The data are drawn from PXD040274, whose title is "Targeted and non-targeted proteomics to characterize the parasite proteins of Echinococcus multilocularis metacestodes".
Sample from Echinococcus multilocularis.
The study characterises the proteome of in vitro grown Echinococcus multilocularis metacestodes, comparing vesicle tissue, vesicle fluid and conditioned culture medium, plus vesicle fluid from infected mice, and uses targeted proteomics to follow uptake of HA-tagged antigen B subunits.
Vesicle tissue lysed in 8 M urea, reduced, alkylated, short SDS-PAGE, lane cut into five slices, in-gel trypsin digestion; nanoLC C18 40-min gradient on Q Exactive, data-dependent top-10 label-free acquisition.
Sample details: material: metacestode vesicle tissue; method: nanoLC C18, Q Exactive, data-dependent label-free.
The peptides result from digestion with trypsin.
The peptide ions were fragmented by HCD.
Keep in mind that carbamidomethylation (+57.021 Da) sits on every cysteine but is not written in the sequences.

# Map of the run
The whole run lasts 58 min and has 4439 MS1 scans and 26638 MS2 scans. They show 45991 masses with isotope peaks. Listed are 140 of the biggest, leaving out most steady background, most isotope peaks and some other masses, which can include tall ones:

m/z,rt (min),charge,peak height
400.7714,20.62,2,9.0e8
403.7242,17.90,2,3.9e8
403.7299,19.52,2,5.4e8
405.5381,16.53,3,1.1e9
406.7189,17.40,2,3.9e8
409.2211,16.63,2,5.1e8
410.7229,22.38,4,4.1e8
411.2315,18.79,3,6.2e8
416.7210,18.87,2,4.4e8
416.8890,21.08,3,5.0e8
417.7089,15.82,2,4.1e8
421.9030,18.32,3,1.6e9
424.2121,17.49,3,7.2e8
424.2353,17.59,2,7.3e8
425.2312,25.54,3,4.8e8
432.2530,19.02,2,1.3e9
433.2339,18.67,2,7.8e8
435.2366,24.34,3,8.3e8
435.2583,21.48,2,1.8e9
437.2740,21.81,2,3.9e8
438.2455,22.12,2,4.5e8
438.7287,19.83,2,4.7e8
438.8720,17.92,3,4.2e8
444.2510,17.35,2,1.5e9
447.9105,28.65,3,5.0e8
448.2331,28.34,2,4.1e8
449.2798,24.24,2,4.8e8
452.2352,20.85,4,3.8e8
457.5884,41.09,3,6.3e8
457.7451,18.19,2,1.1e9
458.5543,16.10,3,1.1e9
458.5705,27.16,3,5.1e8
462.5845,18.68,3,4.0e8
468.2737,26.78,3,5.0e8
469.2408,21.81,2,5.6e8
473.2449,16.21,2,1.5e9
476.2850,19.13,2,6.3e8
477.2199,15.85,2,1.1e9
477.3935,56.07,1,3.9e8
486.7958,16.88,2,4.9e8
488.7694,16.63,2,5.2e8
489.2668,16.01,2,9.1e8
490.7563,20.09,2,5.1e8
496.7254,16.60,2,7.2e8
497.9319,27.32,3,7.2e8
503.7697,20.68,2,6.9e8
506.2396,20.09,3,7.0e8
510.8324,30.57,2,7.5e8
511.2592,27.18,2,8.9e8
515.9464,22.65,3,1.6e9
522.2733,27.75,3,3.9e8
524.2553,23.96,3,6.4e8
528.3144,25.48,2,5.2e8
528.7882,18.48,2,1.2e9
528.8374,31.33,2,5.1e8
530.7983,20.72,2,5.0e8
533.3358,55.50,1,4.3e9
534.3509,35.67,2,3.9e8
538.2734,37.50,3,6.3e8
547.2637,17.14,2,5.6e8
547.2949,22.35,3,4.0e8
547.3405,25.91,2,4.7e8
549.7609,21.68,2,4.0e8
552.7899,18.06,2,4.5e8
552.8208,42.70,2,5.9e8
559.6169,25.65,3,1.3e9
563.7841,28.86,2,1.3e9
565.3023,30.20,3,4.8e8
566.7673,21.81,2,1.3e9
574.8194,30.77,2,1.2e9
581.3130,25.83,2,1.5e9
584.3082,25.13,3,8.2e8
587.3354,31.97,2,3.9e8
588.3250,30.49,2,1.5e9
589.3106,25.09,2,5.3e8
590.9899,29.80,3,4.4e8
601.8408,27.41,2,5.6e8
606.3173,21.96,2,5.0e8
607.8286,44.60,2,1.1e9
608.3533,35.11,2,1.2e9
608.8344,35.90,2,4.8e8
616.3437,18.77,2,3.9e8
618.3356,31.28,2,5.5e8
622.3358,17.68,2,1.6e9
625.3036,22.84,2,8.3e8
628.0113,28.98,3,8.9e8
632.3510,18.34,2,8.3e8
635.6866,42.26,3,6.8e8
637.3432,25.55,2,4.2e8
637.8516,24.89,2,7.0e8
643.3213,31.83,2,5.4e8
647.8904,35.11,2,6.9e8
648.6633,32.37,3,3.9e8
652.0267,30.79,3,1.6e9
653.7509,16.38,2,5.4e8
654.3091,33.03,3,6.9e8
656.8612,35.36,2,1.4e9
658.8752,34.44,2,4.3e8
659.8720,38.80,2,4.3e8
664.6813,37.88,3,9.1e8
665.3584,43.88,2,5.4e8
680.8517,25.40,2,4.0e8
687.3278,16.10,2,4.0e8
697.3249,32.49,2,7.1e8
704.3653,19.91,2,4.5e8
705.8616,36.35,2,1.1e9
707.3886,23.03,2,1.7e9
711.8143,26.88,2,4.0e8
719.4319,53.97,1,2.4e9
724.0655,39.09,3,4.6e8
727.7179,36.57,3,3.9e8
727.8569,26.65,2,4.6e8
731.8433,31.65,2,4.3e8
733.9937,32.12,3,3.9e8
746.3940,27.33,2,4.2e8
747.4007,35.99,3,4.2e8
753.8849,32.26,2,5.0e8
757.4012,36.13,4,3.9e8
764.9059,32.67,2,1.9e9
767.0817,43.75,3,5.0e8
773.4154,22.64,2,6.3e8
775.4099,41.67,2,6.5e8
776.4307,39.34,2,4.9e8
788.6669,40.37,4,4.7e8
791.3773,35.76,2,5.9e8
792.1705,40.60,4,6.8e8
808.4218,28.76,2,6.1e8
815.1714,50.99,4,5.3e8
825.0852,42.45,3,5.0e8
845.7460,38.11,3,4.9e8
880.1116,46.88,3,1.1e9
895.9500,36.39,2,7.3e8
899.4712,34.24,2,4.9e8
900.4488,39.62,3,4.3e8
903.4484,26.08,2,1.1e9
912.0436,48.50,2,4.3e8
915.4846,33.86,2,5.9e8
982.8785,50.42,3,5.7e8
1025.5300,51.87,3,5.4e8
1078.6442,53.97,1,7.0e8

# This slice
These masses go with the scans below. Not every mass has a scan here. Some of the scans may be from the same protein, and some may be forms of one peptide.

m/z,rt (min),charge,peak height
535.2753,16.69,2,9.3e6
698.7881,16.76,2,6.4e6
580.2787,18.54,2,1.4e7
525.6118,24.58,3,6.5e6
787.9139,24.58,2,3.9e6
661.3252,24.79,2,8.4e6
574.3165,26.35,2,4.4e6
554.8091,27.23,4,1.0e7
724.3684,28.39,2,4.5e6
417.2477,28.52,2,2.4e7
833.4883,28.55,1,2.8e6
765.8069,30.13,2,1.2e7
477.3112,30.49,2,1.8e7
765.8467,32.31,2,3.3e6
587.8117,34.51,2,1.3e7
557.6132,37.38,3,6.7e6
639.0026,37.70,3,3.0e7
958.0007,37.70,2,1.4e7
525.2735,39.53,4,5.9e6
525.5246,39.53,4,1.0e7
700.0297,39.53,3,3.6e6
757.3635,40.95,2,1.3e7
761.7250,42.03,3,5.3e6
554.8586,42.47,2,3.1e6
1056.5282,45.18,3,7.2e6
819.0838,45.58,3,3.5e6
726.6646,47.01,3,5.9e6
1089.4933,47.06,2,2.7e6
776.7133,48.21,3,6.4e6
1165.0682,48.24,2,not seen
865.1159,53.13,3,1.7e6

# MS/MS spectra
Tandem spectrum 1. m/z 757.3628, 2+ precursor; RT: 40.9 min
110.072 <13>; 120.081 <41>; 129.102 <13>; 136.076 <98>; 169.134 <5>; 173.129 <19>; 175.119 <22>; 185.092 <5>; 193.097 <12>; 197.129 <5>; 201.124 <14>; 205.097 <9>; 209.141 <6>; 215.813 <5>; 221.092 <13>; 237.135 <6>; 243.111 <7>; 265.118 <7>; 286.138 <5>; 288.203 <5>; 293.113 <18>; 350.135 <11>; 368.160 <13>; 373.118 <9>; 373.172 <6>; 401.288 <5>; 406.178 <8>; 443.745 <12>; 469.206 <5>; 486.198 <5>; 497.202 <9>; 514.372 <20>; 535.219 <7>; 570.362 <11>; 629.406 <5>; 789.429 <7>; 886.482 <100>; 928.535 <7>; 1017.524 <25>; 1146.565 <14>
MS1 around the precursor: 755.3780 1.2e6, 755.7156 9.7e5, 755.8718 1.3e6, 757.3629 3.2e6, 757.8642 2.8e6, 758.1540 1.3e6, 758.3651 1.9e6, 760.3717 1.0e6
Possible sequences: {"FGYEMPCDILLR": "very high, 99%"}
Source protein: Proteasome subunit alpha type-6 (EmuJ_000877400, A0A068YCY5)
Fragment ions: y7+ 886.482, immonium Y 136.076, immonium F 120.081, y8+ 1017.524, y1+ 175.119, y4+ 514.372, internal YE 293.113, y9+ 1146.565, b3+ 368.160, internal GY 221.092, internal GY-CO 193.097, y7++ 443.745, internal GYE 350.135, internal PCD 373.118, b2+ 205.097, b4+ 497.202, y6+ 789.429, internal YE-CO 265.118, y3+ 401.288, internal PCDI 486.198, a4+ 469.206, y2+ 288.203

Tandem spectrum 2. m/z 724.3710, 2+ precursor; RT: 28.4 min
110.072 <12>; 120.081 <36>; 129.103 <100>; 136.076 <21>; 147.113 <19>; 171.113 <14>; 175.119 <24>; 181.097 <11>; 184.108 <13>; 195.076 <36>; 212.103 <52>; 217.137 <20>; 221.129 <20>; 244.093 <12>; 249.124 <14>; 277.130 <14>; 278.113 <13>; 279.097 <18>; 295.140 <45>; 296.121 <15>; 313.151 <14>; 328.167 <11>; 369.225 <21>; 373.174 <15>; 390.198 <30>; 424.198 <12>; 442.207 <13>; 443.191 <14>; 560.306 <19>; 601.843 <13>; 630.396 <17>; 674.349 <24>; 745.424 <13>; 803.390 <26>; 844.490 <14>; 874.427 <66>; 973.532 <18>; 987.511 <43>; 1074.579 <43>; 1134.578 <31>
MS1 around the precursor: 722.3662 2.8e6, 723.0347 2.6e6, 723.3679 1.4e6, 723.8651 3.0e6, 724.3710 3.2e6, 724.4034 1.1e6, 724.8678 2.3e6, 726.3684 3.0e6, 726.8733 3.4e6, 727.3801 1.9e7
Possible sequences: {"NPTFLAENGLNEK picked at isotope +1": "high, 90%"}
Source protein: Dendritic cell protein (EmuJ_000914900, A0A068YAH5)
Fragment ions: y1-H2O+ 129.103, y8+ 874.427, b2+ 212.103, b3-H2O+ 295.140, y9+ 987.511, immonium F 120.081, b2-NH3+ 195.076, y10+ 1134.578, y3+ 390.198, y7+ 803.390, y6+ 674.349, internal TF-CO 221.129, y5+ 560.306, y1+ 147.113, b3-NH3+ 296.121, y3-NH3+ 373.174, internal GL 171.113, internal TF 249.124, b4-NH3+ 443.191, b3+ 313.151, b4-H2O+ 442.207, a2+ 184.108, internal EN 244.093

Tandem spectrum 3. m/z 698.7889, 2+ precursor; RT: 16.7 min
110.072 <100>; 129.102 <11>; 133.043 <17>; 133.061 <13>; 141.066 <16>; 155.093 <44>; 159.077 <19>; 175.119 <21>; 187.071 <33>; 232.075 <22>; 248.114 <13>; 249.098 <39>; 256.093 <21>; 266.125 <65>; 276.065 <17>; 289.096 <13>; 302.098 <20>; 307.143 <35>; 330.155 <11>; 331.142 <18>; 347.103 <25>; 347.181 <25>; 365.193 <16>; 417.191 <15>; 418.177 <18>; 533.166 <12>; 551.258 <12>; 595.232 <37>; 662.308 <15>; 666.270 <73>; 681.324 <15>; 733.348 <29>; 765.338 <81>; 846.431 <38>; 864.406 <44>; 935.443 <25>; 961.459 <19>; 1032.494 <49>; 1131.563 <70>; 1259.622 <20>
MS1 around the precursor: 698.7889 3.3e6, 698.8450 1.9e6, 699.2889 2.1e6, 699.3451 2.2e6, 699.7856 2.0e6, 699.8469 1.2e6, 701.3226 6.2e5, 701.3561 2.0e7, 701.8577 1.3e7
Possible sequences: {"GEDCAVVACQCK": "very high, 99%"}
Source protein: Proteasome subunit alpha type-6 (EmuJ_000877400, A0A068YCY5)
Fragment ions: y6+ 765.338, y5+ 666.270, y7+ 864.406, y4+ 595.232, y2+ 307.143, b2+ 187.071, y8+ 935.443, internal DCA 347.103, b3+ 302.098, a2+ 159.077, y3-NH3+ 418.177, internal CAV 331.142, immonium C(cam) 133.043, y3-H2O+ 417.191, b5+ 533.166, y1-H2O+ 129.102
Probably co-isolated: HQVADIASSPSER (2+, m/z 698.85): y1+ 175.119, b2+ 266.125, b3+ 365.193, b5+ 551.258, y6+ 662.308, y7+ 733.348, y8+ 846.431, y9+ 961.459, y10+ 1032.494, y11+ 1131.563, y12+ 1259.622

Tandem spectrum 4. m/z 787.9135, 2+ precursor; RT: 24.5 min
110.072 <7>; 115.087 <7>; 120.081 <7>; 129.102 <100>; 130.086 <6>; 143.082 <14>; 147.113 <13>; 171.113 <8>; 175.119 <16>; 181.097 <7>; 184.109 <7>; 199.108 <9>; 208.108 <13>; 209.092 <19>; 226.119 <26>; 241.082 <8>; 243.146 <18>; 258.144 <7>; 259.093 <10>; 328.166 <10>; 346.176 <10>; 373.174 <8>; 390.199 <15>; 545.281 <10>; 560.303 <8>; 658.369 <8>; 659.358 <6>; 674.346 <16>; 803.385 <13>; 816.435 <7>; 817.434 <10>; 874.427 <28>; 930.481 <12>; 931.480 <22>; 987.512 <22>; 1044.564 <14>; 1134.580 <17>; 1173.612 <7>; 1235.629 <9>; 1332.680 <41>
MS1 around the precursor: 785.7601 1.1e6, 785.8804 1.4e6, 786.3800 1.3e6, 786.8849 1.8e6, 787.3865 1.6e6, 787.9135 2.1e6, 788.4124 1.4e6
Possible sequences: {"KNPTFLAENGLNEK": "very high, 99%"}
Source protein: Dendritic cell protein (EmuJ_000914900, A0A068YAH5)
Fragment ions: y1-H2O+ 129.102, y12+ 1332.680, y8+ 874.427, b2-NH3+ 226.119, y9+ 987.512, b2+ 243.146, y10+ 1134.580, y6+ 674.346, y3+ 390.199, y1+ 147.113, y7+ 803.385, internal PTF-H2O 328.166, internal PTF 346.176, y11+ 1235.629, internal PT 199.108, y5+ 560.303, internal GL 171.113, y3-NH3+ 373.174, internal PT-H2O 181.097, immonium F 120.081, y2-H2O+ 258.144, y1-NH3+ 130.086

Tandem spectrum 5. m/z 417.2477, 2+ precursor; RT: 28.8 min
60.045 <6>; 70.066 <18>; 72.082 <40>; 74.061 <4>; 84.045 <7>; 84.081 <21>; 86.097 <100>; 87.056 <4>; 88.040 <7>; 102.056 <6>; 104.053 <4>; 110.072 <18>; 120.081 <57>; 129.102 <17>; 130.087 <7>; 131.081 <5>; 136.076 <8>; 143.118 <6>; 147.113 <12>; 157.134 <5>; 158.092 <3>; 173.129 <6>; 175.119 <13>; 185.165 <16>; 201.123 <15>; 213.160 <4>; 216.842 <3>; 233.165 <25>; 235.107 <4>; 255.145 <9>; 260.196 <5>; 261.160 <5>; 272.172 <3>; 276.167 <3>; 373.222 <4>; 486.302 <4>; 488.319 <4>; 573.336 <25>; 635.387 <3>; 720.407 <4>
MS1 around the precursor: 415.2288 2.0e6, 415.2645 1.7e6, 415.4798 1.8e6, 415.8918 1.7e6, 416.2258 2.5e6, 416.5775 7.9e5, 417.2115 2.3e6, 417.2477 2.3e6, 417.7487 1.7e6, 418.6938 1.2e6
Possible sequences: {"LFSLTPR": "very high, 99%"}
Source protein: Proteasome subunit alpha type-6 (EmuJ_000877400, A0A068YCY5)
Fragment ions: immonium L/I 86.097, immonium F 120.081, a2+ 233.165, y5+ 573.336, immonium P 70.066, internal SL 201.123, y1+ 175.119, y2-NH3+ 255.145, immonium S 60.045, internal SL-CO 173.129, b2+ 261.160, immonium T 74.061, y6+ 720.407, y4+ 486.302, internal FS 235.107, y3+ 373.222, y2+ 272.172, y1-NH3+ 158.092

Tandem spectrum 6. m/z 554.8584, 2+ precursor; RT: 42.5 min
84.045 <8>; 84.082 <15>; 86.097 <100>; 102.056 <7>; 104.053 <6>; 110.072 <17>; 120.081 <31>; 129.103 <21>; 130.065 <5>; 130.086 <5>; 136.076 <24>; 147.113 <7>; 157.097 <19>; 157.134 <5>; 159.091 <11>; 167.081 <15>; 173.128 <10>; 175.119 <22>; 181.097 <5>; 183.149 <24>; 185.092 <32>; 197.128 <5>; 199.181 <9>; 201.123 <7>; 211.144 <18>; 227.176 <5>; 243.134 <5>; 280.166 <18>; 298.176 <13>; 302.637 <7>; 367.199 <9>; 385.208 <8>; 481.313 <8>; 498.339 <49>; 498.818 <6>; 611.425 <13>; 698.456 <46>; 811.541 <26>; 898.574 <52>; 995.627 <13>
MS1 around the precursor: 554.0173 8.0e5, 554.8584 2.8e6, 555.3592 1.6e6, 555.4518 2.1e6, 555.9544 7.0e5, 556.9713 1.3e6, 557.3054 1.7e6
Possible sequences: {"IPSLSLPLLR": "very high, 99%"}
Source protein: Expressed conserved protein (EmuJ_000539200, A0A068Y070)
Fragment ions: immonium L/I 86.097, y8+ 898.574, y4+ 498.339, y6+ 698.456, internal PS 185.092, y7+ 811.541, a2+ 183.149, y1+ 175.119, internal PS-CO 157.097, b3-H2O+ 280.166, b2+ 211.144, internal PS-H2O 167.081, b3+ 298.176, y9+ 995.627, y5+ 611.425, internal SL-CO 173.128, internal LL-CO 199.181, internal PSLS 385.208, y4-NH3+ 481.313, internal SL 201.123, internal LL 227.176

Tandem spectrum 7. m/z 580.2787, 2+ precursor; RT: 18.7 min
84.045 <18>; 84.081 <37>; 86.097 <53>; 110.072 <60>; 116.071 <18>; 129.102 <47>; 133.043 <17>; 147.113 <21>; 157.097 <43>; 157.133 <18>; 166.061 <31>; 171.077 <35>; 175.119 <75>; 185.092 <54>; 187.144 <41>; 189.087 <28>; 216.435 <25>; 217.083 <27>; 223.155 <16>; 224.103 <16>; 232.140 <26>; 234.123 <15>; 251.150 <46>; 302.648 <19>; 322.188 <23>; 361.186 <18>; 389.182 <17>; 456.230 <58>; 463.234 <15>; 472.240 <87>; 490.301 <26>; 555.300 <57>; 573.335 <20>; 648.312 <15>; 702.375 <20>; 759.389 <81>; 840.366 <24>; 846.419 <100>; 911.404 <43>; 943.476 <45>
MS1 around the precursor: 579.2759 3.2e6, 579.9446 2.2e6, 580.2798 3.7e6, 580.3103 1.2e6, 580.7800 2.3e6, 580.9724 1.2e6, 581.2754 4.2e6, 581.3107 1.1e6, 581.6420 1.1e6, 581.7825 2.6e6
Possible sequences: {"TDPSGFVSGHR": "very high, 99%"}
Source protein: Proteasome subunit alpha type-6 (EmuJ_000877400, A0A068YCY5)
Fragment ions: y8+ 846.419, y9++ 472.240, y7+ 759.389, y1+ 175.119, immonium H 110.072, y4+ 456.230, y5+ 555.300, internal PS 185.092, y9+ 943.476, internal PS-CO 157.097, a2+ 189.087, b2+ 217.083, y6+ 702.375, internal PSGF 389.182, y9-H2O++ 463.234

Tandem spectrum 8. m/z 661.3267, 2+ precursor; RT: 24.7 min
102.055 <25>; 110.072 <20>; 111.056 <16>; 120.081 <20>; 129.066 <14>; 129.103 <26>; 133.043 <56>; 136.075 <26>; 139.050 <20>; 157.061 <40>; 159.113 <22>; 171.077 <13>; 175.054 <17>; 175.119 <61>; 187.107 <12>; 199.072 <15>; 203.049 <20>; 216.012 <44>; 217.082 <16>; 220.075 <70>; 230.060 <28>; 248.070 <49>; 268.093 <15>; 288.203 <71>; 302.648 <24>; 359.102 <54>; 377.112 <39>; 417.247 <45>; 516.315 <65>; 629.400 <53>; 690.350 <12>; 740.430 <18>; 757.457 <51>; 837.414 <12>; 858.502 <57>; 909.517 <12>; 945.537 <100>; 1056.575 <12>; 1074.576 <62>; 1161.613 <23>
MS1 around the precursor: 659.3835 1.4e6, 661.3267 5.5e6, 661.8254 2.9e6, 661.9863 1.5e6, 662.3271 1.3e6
Possible sequences: {"CSESTQIVELR": "very high, 99%"}
Source protein: Dendritic cell protein (EmuJ_000914900, A0A068YAH5)
Fragment ions: y8+ 945.537, y2+ 288.203, a2+ 220.075, y4+ 516.315, y9+ 1074.576, y1+ 175.119, y7+ 858.502, a1+ 133.043, b3-H2O+ 359.102, y5+ 629.400, y6+ 757.457, b2+ 248.070, y3+ 417.247, b3+ 377.112, b2-H2O+ 230.060, immonium E 102.055, y10+ 1161.613, y6-NH3+ 740.430, internal SE 217.082, internal SE-H2O 199.072, y9-H2O+ 1056.575

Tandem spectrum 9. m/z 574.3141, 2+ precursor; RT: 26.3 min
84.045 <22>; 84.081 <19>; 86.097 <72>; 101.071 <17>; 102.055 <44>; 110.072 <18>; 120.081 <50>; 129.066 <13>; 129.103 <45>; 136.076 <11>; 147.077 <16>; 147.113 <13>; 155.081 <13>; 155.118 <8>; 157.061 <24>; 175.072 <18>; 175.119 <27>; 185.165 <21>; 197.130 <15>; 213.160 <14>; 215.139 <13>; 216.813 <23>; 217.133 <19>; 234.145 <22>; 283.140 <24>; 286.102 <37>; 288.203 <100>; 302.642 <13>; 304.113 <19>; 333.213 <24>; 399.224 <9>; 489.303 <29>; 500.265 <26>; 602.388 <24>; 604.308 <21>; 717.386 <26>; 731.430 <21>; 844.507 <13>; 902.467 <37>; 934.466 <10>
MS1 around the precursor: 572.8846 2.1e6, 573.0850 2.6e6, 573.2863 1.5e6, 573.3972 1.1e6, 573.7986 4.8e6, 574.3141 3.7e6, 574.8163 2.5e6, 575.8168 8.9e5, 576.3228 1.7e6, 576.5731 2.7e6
Possible sequences: {"SSEIEIGVVSK": "very high, 99%"}
Source protein: Proteasome subunit alpha type-6 (EmuJ_000877400, A0A068YCY5)
Fragment ions: immonium L/I 86.097, y1-H2O+ 129.103, immonium E 102.055, b3-H2O+ 286.102, y5+ 489.303, b2-H2O+ 157.061, y6+ 602.388, y3+ 333.213, immonium E-H2O 84.045, y2+ 234.145, y7+ 731.430, b3+ 304.113, immonium K-NH3 84.081, b2+ 175.072, a2+ 147.077, y1+ 147.113, y8+ 844.507, internal EIGV 399.224

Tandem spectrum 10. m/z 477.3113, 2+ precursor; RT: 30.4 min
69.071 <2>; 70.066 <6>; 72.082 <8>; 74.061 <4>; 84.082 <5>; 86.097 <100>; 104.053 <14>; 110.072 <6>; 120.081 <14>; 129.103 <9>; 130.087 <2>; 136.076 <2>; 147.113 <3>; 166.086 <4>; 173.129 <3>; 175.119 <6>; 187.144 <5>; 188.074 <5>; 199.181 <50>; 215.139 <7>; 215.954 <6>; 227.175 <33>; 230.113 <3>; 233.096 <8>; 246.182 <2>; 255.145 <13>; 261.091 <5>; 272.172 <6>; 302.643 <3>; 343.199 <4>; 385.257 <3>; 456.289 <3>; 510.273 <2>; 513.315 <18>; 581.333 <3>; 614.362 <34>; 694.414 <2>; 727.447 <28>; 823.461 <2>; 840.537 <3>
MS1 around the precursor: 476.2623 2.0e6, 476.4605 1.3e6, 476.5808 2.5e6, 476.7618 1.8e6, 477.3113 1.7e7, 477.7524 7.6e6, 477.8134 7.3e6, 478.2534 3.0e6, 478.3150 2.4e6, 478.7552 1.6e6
Possible sequences: {"ILITGALPR": "very high, 99%"}
Source protein: Dendritic cell protein (EmuJ_000914900, A0A068YAH5)
Fragment ions: immonium L/I 86.097, a2+ 199.181, y6+ 614.362, b2+ 227.175, y7+ 727.447, y5+ 513.315, y2-NH3+ 255.145, internal IT 215.139, y2+ 272.172, y1+ 175.119, immonium P 70.066, internal IT-CO 187.144, immonium T 74.061, internal ITGA 343.199, internal TGA 230.113, y3+ 385.257, y4+ 456.289, y8+ 840.537

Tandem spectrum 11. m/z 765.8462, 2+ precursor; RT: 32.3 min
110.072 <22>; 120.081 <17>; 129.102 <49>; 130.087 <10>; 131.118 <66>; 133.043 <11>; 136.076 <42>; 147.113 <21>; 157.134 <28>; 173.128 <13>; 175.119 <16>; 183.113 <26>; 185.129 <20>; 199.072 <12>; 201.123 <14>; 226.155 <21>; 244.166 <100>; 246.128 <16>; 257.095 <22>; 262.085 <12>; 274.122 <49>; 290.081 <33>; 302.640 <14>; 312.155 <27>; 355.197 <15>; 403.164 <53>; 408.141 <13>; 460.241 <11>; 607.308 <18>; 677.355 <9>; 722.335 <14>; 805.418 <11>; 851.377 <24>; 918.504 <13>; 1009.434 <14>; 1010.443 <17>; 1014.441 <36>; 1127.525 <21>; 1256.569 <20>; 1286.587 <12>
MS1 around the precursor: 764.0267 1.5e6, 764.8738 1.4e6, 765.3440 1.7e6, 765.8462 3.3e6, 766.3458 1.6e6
Possible sequences: {"LCELYEDFSEPK picked at isotope +1": "very high, 99%"}
Source protein: Dendritic cell protein (EmuJ_000914900, A0A068YAH5)
Fragment ions: y2+ 244.166, b3+ 403.164, b2+ 274.122, y1-H2O+ 129.102, immonium Y 136.076, y8+ 1014.441, internal CE 290.081, y7+ 851.377, y2-H2O+ 226.155, y9+ 1127.525, y1+ 147.113, y10+ 1256.569, y5+ 607.308, immonium F 120.081, a2+ 246.128, y3-H2O+ 355.197, y6+ 722.335, internal YED 408.141, internal CE-CO 262.085, immonium C(cam) 133.043, y4+ 460.241, y1-NH3+ 130.087

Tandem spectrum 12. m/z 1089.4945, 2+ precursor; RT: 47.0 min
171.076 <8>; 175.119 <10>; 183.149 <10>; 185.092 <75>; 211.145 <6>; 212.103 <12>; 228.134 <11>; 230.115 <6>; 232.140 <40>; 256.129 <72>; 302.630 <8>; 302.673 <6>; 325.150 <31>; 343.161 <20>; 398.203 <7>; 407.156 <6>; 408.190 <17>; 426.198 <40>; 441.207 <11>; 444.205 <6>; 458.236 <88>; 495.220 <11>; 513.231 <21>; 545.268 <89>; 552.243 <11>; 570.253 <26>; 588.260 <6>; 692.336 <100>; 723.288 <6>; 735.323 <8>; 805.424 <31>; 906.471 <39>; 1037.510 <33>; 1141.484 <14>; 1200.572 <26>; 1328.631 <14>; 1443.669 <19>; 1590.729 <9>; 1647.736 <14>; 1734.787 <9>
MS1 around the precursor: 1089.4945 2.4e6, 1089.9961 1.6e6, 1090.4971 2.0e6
Possible sequences: {"(+42.01)-AAASTSGFDQYMTIFSPEGR": "very high, 99%"}
Source protein: Proteasome subunit alpha type-6 (EmuJ_000877400, A0A068YCY5)
Fragment ions: y6+ 692.336, y5+ 545.268, y4+ 458.236, b2+ 185.092, b3+ 256.129, y2+ 232.140, b5-H2O+ 426.198, y8+ 906.471, y9+ 1037.510, y7+ 805.424, b4-H2O+ 325.150, y10+ 1200.572, b7-H2O+ 570.253, b6-H2O+ 513.231, b4+ 343.161, y12+ 1443.669, b11+ 1141.484, y11+ 1328.631, y14+ 1647.736, internal AAS-H2O 212.103, y4-NH3+ 441.207, a3+ 228.134, y1+ 175.119, y15+ 1734.787, y13+ 1590.729, internal DQY 407.156, b5+ 444.205, internal AAS 230.115, b7+ 588.260

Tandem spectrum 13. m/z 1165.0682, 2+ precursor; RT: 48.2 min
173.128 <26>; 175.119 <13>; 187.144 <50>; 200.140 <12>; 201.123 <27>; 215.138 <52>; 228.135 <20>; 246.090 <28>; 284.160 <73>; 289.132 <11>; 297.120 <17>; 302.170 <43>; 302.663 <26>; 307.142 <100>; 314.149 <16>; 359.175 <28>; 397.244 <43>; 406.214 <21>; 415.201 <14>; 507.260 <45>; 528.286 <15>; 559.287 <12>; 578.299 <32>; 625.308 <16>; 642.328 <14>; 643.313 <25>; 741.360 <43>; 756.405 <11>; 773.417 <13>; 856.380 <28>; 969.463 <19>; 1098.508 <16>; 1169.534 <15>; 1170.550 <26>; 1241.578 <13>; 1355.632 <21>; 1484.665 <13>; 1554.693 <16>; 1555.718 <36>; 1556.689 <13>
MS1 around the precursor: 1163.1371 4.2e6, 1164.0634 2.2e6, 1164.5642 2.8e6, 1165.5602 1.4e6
Possible sequences: {"TLSLMNIAENAAELDYATVCK picked at isotope +2": "high, 85%", "TLSLMNIAEN(+0.98)AAELDYATVCK picked at isotope +1": "very low, 10%"}
Source protein: Dendritic cell protein (EmuJ_000914900, A0A068YAH5)
Fragment ions for the leading candidate: y2+ 307.142, b3-H2O+ 284.160, b2+ 215.138, a2+ 187.144, y4+ 507.260, y6+ 741.360, b3+ 302.170, b4-H2O+ 397.244, y5+ 578.299, internal MN 246.090, y7+ 856.380, internal LMN 359.175, internal LS 201.123, internal LS-CO 173.128, b6-NH3+ 643.313, y3+ 406.214, internal NI 228.135, y8+ 969.463, y9+ 1098.508, y14+ 1554.693, b5-H2O+ 528.286, y10+ 1169.534, b6-H2O+ 642.328, b7+ 773.417, internal NI-CO 200.140, y2-H2O+ 289.132, b7-NH3+ 756.405

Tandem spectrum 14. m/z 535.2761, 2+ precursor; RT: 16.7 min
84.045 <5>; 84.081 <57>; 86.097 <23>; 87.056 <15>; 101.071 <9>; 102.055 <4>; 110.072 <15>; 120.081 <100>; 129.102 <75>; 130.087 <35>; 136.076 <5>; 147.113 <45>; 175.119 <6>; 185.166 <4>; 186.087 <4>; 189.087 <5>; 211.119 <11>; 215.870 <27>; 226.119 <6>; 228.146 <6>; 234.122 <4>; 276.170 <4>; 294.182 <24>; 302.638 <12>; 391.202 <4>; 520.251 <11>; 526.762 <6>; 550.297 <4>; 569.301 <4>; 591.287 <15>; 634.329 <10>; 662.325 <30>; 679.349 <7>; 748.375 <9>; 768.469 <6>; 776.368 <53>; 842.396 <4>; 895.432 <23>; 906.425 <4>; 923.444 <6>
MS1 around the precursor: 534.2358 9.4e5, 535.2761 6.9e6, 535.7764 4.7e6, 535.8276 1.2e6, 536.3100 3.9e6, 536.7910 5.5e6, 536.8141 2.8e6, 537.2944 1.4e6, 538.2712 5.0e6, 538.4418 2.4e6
Possible sequences: {"ARYEAANFK": "very high, 99%"}
Source protein: Proteasome subunit alpha type-6 (EmuJ_000877400, A0A068YCY5)
Fragment ions: immonium F 120.081, y1-H2O+ 129.102, immonium K-NH3 84.081, b7+ 776.368, y1+ 147.113, y1-NH3+ 130.087, b6+ 662.325, y2+ 294.182, immonium N 87.056, b5+ 591.287, b2-NH3+ 211.119, b4+ 520.251, a6+ 634.329, a7+ 748.375, y6+ 679.349, b8+ 923.444, b2+ 228.146, p-NH3++ 526.762, immonium Y 136.076, immonium E-H2O 84.045, y5+ 550.297, internal AN 186.087, y7+ 842.396, y2-H2O+ 276.170, immonium E 102.055

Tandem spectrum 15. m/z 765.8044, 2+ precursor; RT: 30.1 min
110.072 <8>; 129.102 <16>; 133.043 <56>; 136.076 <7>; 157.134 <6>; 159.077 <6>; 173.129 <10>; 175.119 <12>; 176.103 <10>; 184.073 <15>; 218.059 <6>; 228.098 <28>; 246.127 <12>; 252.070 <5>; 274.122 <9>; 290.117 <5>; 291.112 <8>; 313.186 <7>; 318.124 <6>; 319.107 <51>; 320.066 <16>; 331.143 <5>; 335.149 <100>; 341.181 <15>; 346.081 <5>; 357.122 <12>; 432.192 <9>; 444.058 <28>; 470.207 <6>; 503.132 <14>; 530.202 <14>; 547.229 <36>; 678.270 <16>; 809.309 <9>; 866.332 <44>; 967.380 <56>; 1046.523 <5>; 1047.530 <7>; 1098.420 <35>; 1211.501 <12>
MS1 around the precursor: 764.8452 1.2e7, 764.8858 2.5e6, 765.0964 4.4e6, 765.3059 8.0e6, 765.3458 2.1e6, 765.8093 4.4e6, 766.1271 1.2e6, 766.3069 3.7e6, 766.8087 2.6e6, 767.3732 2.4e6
Possible sequences: {"TGCLMTGMMPDCR picked at isotope +1": "very high, 99%"}
Source protein: Proteasome subunit alpha type-6 (EmuJ_000877400, A0A068YCY5)
Fragment ions: y2+ 335.149, y8+ 967.380, immonium C(cam) 133.043, b3+ 319.107, y7+ 866.332, y4+ 547.229, y9+ 1098.420, y5+ 678.270, y4-NH3+ 530.202, internal CL-CO 246.127, y1+ 175.119, y10+ 1211.501, y6+ 809.309, b4+ 432.192, internal CL 274.122, a3+ 291.112, b2+ 159.077, internal GC 218.059, y2-NH3+ 318.124, internal GCL 331.143, internal MTG 290.117

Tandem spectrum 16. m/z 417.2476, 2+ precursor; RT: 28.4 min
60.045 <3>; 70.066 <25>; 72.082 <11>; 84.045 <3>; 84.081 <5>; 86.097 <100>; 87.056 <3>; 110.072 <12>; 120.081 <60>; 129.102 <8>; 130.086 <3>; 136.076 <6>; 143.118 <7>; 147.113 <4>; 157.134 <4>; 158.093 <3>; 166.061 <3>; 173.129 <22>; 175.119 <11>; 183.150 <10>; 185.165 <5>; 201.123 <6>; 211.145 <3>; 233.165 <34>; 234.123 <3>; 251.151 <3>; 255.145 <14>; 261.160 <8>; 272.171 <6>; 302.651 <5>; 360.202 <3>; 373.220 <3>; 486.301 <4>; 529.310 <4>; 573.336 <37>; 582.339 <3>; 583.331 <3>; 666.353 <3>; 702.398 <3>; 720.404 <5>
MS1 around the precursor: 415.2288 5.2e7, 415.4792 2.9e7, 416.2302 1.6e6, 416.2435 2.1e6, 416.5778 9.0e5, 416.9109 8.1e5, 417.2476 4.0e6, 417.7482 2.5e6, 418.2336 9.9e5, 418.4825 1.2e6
Same precursor as scan 5 and at about the same time. Shared peaks include scan 5's b2+, y1+, y2+, y3+, y4+, y5+ and y6+.
Possible sequences: {"LFSLTPR": "very high, 99%"}
Source protein: Proteasome subunit alpha type-6 (EmuJ_000877400, A0A068YCY5)
Fragment ions: immonium L/I 86.097, immonium F 120.081, y5+ 573.336, a2+ 233.165, immonium P 70.066, internal SL-CO 173.129, y2-NH3+ 255.145, y1+ 175.119, b2+ 261.160, internal SL 201.123, y2+ 272.171, y6+ 720.404, y4+ 486.301, y1-NH3+ 158.093, y3+ 373.220, y6-H2O+ 702.398, immonium S 60.045

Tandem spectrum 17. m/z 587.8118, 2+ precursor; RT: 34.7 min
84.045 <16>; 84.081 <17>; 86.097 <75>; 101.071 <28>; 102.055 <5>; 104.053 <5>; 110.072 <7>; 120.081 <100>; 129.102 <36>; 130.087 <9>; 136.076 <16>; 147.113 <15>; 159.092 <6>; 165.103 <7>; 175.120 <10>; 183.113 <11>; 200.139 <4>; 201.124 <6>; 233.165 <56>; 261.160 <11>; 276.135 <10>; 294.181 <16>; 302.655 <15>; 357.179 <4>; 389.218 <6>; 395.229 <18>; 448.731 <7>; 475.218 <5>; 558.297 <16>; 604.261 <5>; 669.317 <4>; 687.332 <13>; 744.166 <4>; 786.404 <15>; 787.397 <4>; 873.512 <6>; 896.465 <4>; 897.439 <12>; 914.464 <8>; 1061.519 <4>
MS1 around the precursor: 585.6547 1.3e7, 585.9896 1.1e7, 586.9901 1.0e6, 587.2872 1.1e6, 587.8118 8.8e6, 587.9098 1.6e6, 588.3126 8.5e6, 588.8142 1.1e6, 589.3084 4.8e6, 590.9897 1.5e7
Possible sequences: {"LFQVEYTFK": "very high, 99%"}
Source protein: Proteasome subunit alpha type-6 (EmuJ_000877400, A0A068YCY5)
Fragment ions: immonium F 120.081, immonium L/I 86.097, a2+ 233.165, y1-H2O+ 129.102, immonium Q 101.071, y3+ 395.229, immonium K-NH3 84.081, y4+ 558.297, y2+ 294.181, immonium E-H2O 84.045, immonium Y 136.076, y1+ 147.113, y6+ 786.404, y5+ 687.332, y7-NH3+ 897.439, b2+ 261.160, internal FQ 276.135, y1-NH3+ 130.087, y7+ 914.464, y7-H2O++ 448.731, b3+ 389.218, immonium E 102.055, internal QVE 357.179, y5-H2O+ 669.317

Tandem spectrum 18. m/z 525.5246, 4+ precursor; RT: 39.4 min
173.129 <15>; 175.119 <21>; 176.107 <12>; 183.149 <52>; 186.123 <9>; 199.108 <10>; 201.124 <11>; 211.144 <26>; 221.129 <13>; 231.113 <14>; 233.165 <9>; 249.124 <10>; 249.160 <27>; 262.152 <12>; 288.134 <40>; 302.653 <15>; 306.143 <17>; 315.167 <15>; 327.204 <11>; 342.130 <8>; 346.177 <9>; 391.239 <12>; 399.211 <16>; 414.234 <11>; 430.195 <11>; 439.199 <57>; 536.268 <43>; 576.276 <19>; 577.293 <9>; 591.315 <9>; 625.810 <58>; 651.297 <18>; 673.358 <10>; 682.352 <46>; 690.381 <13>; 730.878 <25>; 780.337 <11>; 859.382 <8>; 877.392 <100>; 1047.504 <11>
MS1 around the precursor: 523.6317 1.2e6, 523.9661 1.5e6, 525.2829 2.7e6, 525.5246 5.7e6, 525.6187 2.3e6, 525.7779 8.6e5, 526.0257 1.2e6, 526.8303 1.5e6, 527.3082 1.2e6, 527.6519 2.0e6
Possible sequences: {"LYSLNVLFTGLPEDHHSR picked at isotope +1": "very high, 99%"}
Source protein: Dendritic cell protein (EmuJ_000914900, A0A068YAH5)
Fragment ions: y7+ 877.392, y7++ 439.199, internal LP-CO 183.149, y4+ 536.268, internal FTG-H2O 288.134, a2+ 249.160, internal LP 211.144, y1+ 175.119, y5+ 651.297, internal FTG 306.143, y3+ 399.211, internal SL-CO 173.129, internal SLN 315.167, internal FT-H2O 231.113, internal FT-CO 221.129, b6+ 690.381, y2+ 262.152, y7-H2O++ 430.195, internal SLNV 414.234, y6+ 780.337, internal LNV 327.204, y9+ 1047.504, internal SL 201.124, internal FT 249.124, b6-NH3+ 673.358, b3-H2O+ 346.177, b5+ 591.315, y7-H2O+ 859.382, internal PED 342.130

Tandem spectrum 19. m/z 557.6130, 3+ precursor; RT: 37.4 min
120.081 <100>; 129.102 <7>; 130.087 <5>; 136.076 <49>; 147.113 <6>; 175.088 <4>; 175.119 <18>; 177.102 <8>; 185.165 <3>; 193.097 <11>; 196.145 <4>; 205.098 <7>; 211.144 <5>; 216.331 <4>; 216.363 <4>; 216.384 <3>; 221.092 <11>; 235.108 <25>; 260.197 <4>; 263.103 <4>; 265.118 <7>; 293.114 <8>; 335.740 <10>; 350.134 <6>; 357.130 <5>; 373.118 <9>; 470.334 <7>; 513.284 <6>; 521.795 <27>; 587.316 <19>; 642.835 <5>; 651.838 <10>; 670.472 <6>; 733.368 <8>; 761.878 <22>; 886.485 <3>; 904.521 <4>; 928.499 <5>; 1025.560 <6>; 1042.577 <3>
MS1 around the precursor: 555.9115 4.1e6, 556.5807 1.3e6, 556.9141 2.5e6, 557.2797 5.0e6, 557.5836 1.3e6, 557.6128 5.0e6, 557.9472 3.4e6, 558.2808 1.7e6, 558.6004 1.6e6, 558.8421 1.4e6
Possible sequences: {"FGYEMPCDILLRR picked at isotope +1": "very high, 99%"}
Source protein: Proteasome subunit alpha type-6 (EmuJ_000877400, A0A068YCY5)
Fragment ions: immonium F 120.081, immonium Y 136.076, y8++ 521.795, y12++ 761.878, y9++ 587.316, y1+ 175.119, internal GY-CO 193.097, internal GY 221.092, y5++ 335.740, y10++ 651.838, internal PCD 373.118, a2+ 177.102, internal YE 293.114, y11++ 733.368, internal YE-CO 265.118, b2+ 205.098, y8-NH3+ 1025.560, y8-NH3++ 513.284, internal GYE 350.134, y5+ 670.472, y10-H2O++ 642.835, y7-NH3+ 928.499, y8+ 1042.577

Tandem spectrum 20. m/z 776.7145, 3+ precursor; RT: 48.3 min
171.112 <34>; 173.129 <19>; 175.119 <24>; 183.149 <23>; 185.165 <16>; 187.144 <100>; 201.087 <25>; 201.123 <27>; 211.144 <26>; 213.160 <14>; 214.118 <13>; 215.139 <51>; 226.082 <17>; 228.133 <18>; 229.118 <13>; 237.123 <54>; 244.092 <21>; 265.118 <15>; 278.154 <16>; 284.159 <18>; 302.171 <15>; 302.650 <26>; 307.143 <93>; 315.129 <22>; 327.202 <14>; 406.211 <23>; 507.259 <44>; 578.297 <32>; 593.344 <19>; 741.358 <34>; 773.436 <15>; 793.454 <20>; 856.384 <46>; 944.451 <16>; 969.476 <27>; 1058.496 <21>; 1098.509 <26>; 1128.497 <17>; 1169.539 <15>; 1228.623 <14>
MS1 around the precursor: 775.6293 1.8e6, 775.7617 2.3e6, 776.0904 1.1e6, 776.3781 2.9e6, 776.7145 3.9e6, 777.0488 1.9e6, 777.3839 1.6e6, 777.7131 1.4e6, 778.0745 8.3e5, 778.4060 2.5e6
Possible sequences: {"TLSLMNIAENAAELDYATVCK picked at isotope +1": "very high, 98%"}
Source protein: Dendritic cell protein (EmuJ_000914900, A0A068YAH5)
Fragment ions: a2+ 187.144, y2+ 307.143, b2+ 215.139, y7+ 856.384, y4+ 507.259, y6+ 741.358, y5+ 578.297, internal LS 201.123, y8+ 969.476, y9+ 1098.509, internal AE 201.087, y3+ 406.211, internal AEN 315.129, internal EN 244.092, internal LS-CO 173.129, internal NI 228.133, b3-H2O+ 284.159, internal EN-H2O 226.082, y10+ 1169.539, b3+ 302.171, internal LD 229.118

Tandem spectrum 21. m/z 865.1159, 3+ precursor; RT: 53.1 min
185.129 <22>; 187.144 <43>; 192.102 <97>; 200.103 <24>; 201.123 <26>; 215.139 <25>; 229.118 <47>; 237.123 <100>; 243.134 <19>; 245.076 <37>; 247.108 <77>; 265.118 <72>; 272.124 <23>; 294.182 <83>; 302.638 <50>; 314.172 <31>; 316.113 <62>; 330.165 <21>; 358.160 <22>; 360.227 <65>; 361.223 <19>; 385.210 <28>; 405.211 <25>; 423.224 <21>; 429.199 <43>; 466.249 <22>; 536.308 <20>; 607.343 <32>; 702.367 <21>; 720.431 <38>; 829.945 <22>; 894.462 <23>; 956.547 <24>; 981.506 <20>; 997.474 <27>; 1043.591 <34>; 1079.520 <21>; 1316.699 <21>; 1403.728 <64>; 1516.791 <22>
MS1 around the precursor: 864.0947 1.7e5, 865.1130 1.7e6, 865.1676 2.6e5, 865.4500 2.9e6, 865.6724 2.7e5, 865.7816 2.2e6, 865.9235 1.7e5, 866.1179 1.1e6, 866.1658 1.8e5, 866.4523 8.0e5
Possible sequences: {"YTLDEAIEAAISCLSHVLALEFK": "very high, 99%"}
Source protein: Proteasome subunit alpha type-6 (EmuJ_000877400, A0A068YCY5)
Fragment ions: a2+ 237.123, y2+ 294.182, b2-H2O+ 247.108, b2+ 265.118, y12+ 1403.728, internal DEA 316.113, internal LD 229.118, internal LDEA 429.199, internal TL-CO 187.144, y6+ 720.431, internal DE 245.076, y9+ 1043.591, y5+ 607.343, internal EAI 314.172, internal AIEA 385.210, internal IS 201.123, internal TL 215.139, y3-H2O+ 405.211, y8+ 956.547, internal EAA 272.124, y16++ 894.462, internal AI 185.129, y13+ 1516.791, internal LDE 358.160, y15++ 829.945, y12++ 702.367, y11+ 1316.699, internal TLD 330.165, y3+ 423.224, y4+ 536.308, internal IE 243.134

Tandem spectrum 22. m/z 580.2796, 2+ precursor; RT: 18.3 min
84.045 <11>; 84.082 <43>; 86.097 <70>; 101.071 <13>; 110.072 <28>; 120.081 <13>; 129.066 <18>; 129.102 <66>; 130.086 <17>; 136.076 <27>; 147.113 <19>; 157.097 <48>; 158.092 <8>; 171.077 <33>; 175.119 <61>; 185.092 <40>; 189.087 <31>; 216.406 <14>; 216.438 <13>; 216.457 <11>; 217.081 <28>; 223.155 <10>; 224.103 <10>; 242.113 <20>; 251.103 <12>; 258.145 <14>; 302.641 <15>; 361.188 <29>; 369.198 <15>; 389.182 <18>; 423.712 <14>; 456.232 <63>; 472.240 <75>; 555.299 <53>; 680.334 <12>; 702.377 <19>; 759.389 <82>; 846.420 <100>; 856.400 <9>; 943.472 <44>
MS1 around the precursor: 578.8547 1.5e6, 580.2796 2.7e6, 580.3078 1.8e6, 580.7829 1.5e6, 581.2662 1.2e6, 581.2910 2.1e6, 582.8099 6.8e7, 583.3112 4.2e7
The same precursor as scan 7 and at about the same time. Recurring here: that scan's b2+, y1+, y4+, y5+, y7+, y8+, y9+ and y9++.
Possible sequences: {"TDPSGFVSGHR": "very high, 99%"}
Source protein: Proteasome subunit alpha type-6 (EmuJ_000877400, A0A068YCY5)
Fragment ions: y8+ 846.420, y7+ 759.389, y9++ 472.240, y4+ 456.232, y1+ 175.119, y5+ 555.299, internal PS-CO 157.097, y9+ 943.472, internal PS 185.092, a2+ 189.087, b2+ 217.081, immonium H 110.072, internal PSG 242.113, internal PSGF 389.182, y3+ 369.198, y8++ 423.712, immonium F 120.081, internal PSG-H2O 224.103, y1-NH3+ 158.092

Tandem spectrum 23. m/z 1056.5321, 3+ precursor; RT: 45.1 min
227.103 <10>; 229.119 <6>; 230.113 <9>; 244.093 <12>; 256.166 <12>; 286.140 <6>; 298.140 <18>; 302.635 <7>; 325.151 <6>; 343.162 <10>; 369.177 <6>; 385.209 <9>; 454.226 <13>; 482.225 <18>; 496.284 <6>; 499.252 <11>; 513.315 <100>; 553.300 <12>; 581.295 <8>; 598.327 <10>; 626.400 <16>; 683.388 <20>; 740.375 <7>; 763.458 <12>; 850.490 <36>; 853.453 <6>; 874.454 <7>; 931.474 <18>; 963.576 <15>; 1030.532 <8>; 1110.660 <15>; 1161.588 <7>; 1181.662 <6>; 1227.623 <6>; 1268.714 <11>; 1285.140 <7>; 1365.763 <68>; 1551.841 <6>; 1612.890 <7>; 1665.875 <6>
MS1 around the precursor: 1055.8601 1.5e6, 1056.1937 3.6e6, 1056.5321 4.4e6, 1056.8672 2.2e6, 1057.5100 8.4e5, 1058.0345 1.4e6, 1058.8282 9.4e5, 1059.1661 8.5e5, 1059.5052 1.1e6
Possible sequences: {"VGVENVDNSEVTQENWPSAFISHIPQLR picked at isotope +2": "moderate, 70%", "VGVENVDN(+0.98)SEVTQENWPSAFISHIPQLR picked at isotope +1": "very low, 20%"}
Source protein: Dendritic cell protein (EmuJ_000914900, A0A068YAH5)
Fragment ions for the leading candidate: y4+ 513.315, y12+ 1365.763, y7+ 850.490, y12++ 683.388, b5-NH3+ 482.225, y5+ 626.400, y8+ 963.576, y6+ 763.458, internal EN 244.093, b3+ 256.166, y11+ 1268.714, b5+ 499.252, internal VEN 343.162, b6+ 598.327, b4+ 385.209, internal TQ 230.113, b6-NH3+ 581.295, y20-NH3++ 1161.588, internal VEN-H2O 325.151, y13+ 1551.841, internal GVE 286.140, internal VE 229.119, y4-NH3+ 496.284, y14+ 1665.875

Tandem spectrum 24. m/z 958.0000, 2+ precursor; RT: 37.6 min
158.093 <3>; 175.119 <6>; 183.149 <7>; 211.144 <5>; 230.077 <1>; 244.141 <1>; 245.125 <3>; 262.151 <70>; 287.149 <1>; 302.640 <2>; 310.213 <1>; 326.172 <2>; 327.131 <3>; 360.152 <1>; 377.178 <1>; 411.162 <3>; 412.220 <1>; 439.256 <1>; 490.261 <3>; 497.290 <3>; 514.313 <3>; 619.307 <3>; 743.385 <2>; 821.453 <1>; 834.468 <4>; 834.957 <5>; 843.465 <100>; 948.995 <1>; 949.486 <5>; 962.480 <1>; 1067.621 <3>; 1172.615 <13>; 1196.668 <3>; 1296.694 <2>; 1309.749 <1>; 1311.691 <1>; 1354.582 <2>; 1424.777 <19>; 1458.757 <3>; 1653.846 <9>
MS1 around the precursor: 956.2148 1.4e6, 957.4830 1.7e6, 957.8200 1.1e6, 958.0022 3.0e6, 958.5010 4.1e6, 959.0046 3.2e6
Possible sequences: {"NDPIFRPLTLEEIDSR": "very high, 99%"}
Source protein: Proteasome subunit alpha type-6 (EmuJ_000877400, A0A068YCY5)
Fragment ions: y14++ 843.465, y2+ 262.151, y10+ 1172.615, b14+ 1653.846, internal PI-CO 183.149, y1+ 175.119, internal PI 211.144, y14-NH3++ 834.957, p-NH3++ 949.486, y2-NH3+ 245.125, y4+ 490.261, internal PIFR 514.313, y5+ 619.307, b3+ 327.131, y1-NH3+ 158.093, y12-NH3+ 1458.757, b11+ 1296.694, b6+ 743.385, internal DPI 326.172, y11-NH3+ 1311.691, b2+ 230.077, y8+ 962.480, y3+ 377.178, y3-NH3+ 360.152, p-H2O++ 948.995, y2-H2O+ 244.141

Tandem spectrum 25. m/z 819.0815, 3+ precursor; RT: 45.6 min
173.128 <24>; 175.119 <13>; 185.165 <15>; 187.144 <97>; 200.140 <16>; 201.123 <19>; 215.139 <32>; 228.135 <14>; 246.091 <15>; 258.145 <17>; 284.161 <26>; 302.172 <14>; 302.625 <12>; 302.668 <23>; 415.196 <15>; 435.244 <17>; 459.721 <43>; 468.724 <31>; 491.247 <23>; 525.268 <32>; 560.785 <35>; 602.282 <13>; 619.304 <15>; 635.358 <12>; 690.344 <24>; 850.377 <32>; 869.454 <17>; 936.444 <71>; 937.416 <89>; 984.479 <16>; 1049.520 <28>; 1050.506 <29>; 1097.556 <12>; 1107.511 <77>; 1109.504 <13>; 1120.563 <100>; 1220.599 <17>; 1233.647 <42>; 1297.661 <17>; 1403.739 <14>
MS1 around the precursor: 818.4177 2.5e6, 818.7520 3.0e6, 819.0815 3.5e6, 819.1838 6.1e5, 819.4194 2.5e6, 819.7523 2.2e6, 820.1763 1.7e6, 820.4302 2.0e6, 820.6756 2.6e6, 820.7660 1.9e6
Possible sequences: {"TLSLMNIAENAAELDYATVCKK": "high, 90%"}
Source protein: Dendritic cell protein (EmuJ_000914900, A0A068YAH5)
Fragment ions: a2+ 187.144, b2+ 215.139, b3-H2O+ 284.161, y11+ 1297.661, y3+ 435.244, y7+ 869.454, y8+ 984.479, b3+ 302.172, y5+ 635.358, y9+ 1097.556

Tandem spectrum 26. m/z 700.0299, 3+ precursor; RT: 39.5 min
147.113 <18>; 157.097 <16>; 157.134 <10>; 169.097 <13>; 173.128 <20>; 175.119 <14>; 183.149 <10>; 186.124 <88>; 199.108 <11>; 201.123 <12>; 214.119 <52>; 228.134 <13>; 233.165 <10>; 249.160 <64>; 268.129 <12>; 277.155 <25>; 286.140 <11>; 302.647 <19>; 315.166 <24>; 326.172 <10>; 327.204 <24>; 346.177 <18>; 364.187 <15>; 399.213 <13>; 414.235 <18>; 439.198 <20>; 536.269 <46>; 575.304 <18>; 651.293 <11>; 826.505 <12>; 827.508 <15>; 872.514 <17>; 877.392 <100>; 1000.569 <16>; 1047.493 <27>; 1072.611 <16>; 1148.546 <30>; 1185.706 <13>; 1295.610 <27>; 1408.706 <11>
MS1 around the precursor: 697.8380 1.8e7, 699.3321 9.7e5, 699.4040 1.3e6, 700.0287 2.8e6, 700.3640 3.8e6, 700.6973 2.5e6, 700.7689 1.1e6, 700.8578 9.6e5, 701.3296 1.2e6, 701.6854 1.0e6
Possible sequences: {"LYSLNVLFTGLPEDHHSR": "very high, 99%"}
Source protein: Dendritic cell protein (EmuJ_000914900, A0A068YAH5)
Fragment ions: y7+ 877.392, internal NV-CO 186.124, a2+ 249.160, internal NV 214.119, y4+ 536.269, y10+ 1148.546, y11+ 1295.610, y9+ 1047.493, b2+ 277.155, internal LNV 327.204, internal SLN 315.166, internal SL-CO 173.128, y7++ 439.198, b3-H2O+ 346.177, internal SLNV 414.235, b3+ 364.187, y1+ 175.119, y3+ 399.213, internal LN 228.134, internal SL 201.123, y12+ 1408.706, y5+ 651.293

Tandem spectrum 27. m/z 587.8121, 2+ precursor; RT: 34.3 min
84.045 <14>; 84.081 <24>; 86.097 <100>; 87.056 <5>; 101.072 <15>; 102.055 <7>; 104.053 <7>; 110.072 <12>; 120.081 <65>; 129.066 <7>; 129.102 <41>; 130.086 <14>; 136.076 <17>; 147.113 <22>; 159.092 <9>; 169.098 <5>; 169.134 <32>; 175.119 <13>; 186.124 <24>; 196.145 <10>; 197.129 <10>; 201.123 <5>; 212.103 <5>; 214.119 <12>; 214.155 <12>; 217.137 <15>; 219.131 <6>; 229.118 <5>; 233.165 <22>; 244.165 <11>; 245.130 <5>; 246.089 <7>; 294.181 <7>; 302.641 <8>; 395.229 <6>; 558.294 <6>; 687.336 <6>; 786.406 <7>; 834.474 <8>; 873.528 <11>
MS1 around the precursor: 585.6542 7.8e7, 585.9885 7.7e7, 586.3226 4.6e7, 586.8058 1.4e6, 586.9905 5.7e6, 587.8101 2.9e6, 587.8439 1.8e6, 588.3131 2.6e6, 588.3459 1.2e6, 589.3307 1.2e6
The same precursor as scan 17 and at about the same time. The peaks in common include that scan's y1+, y2+, y3+, y4+, y5+ and y6+.
Possible sequences: {"LFQVEYTFK": "very high, 99%"}
Source protein: Proteasome subunit alpha type-6 (EmuJ_000877400, A0A068YCY5)
Fragment ions: immonium L/I 86.097, immonium F 120.081, y1-H2O+ 129.102, immonium K-NH3 84.081, y1+ 147.113, a2+ 233.165, immonium Y 136.076, immonium Q 101.072, y1-NH3+ 130.086, immonium E-H2O 84.045, immonium E 102.055, y6+ 786.406, y2+ 294.181, y5+ 687.336, y3+ 395.229, y4+ 558.294, internal VE-CO 201.123, internal VE 229.118

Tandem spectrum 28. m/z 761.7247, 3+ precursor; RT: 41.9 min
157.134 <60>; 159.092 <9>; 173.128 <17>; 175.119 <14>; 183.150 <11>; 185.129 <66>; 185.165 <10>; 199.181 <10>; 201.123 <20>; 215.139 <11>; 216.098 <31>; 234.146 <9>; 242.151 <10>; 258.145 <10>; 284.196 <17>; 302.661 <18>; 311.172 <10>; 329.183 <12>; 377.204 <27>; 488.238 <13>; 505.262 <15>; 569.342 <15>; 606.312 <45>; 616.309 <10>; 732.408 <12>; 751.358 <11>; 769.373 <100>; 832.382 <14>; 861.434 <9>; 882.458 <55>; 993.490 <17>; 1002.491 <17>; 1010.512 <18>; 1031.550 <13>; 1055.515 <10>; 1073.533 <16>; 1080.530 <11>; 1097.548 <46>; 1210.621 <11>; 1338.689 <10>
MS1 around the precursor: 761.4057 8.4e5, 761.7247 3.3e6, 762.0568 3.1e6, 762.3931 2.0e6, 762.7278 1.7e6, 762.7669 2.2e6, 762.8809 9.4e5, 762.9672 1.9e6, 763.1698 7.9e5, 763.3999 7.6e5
Possible sequences: {"ALVTCASELGALSQIYTQTEK": "very high, 99%"}
Source protein: Dendritic cell protein (EmuJ_000914900, A0A068YAH5)
Fragment ions: y6+ 769.373, b2+ 185.129, a2+ 157.134, y7+ 882.458, y9+ 1097.548, y5+ 606.312, internal SQ 216.098, y3+ 377.204, internal VT 201.123, y8+ 1010.512, y8-NH3+ 993.490, b3+ 284.196, b10+ 1002.491, internal VT-CO 173.128, b11+ 1073.533, y4+ 505.262, b8+ 832.382, y4-NH3+ 488.238, internal LSQ 329.183, y9-NH3+ 1080.530, y10+ 1210.621, y6-H2O+ 751.358, y2-H2O+ 258.145, internal QI 242.151, b6+ 616.309, internal LSQ-H2O 311.172, b11-H2O+ 1055.515, y12+ 1338.689, y16-NH3++ 861.434

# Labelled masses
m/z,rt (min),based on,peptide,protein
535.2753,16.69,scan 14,ARYEAANFK,Proteasome subunit alpha type-6 (A0A068YCY5)
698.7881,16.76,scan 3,GEDCAVVACQCK,Proteasome subunit alpha type-6 (A0A068YCY5)
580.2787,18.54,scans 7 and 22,TDPSGFVSGHR,Proteasome subunit alpha type-6 (A0A068YCY5)
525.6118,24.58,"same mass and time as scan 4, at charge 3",KNPTFLAENGLNEK,Dendritic cell protein (A0A068YAH5)
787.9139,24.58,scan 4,KNPTFLAENGLNEK,Dendritic cell protein (A0A068YAH5)
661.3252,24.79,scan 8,CSESTQIVELR,Dendritic cell protein (A0A068YAH5)
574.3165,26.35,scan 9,SSEIEIGVVSK,Proteasome subunit alpha type-6 (A0A068YCY5)
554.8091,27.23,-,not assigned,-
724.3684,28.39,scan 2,NPTFLAENGLNEK picked at isotope +1,Dendritic cell protein (A0A068YAH5)
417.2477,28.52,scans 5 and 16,LFSLTPR,Proteasome subunit alpha type-6 (A0A068YCY5)
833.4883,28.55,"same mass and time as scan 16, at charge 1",LFSLTPR,Proteasome subunit alpha type-6 (A0A068YCY5)
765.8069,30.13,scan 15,TGCLMTGMMPDCR picked at isotope +1,Proteasome subunit alpha type-6 (A0A068YCY5)
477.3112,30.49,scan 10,ILITGALPR,Dendritic cell protein (A0A068YAH5)
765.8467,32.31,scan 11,LCELYEDFSEPK picked at isotope +1,Dendritic cell protein (A0A068YAH5)
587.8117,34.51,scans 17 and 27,LFQVEYTFK,Proteasome subunit alpha type-6 (A0A068YCY5)
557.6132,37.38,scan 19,FGYEMPCDILLRR picked at isotope +1,Proteasome subunit alpha type-6 (A0A068YCY5)
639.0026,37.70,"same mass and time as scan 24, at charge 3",NDPIFRPLTLEEIDSR,Proteasome subunit alpha type-6 (A0A068YCY5)
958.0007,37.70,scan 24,NDPIFRPLTLEEIDSR,Proteasome subunit alpha type-6 (A0A068YCY5)
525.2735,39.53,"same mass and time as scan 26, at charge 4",LYSLNVLFTGLPEDHHSR,Dendritic cell protein (A0A068YAH5)
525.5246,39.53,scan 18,LYSLNVLFTGLPEDHHSR picked at isotope +1,Dendritic cell protein (A0A068YAH5)
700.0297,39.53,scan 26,LYSLNVLFTGLPEDHHSR,Dendritic cell protein (A0A068YAH5)
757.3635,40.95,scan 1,FGYEMPCDILLR,Proteasome subunit alpha type-6 (A0A068YCY5)
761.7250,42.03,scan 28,ALVTCASELGALSQIYTQTEK,Dendritic cell protein (A0A068YAH5)
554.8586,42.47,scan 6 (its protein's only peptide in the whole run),IPSLSLPLLR,Expressed conserved protein (A0A068Y070) (rests on one peptide)
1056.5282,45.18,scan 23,VGVENVDNSEVTQENWPSAFISHIPQLR picked at isotope +2 (uncertain),Dendritic cell protein (A0A068YAH5)
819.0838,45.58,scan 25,TLSLMNIAENAAELDYATVCKK,Dendritic cell protein (A0A068YAH5)
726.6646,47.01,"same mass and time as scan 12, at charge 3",(+42.01)-AAASTSGFDQYMTIFSPEGR,Proteasome subunit alpha type-6 (A0A068YCY5)
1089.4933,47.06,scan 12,(+42.01)-AAASTSGFDQYMTIFSPEGR,Proteasome subunit alpha type-6 (A0A068YCY5)
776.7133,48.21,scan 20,TLSLMNIAENAAELDYATVCK picked at isotope +1,Dendritic cell protein (A0A068YAH5)
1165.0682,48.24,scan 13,TLSLMNIAENAAELDYATVCK picked at isotope +2,Dendritic cell protein (A0A068YAH5)
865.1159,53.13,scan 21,YTLDEAIEAAISCLSHVLALEFK,Proteasome subunit alpha type-6 (A0A068YCY5)

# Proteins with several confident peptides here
- Scans 1, 3, 5, 7, 9, 12, 14, 15, 16, 17, 19, 21, 22, 24 and 27: 12 peptides of Proteasome subunit alpha type-6 (EmuJ_000877400, A0A068YCY5). These scans cover residues 2-30, 44-55, 69-88, 94-102, 105-117, 155-165 and 190-239 of its 247 residues.
- Scans 2, 4, 8, 10, 11, 13, 18, 20, 23, 25, 26 and 28: 10 peptides of Dendritic cell protein (EmuJ_000914900, A0A068YAH5). These scans cover residues 22-32, 38-65, 104-115, 123-140, 146-166, 267-280, 288-309 and 341-349 of its 386 residues.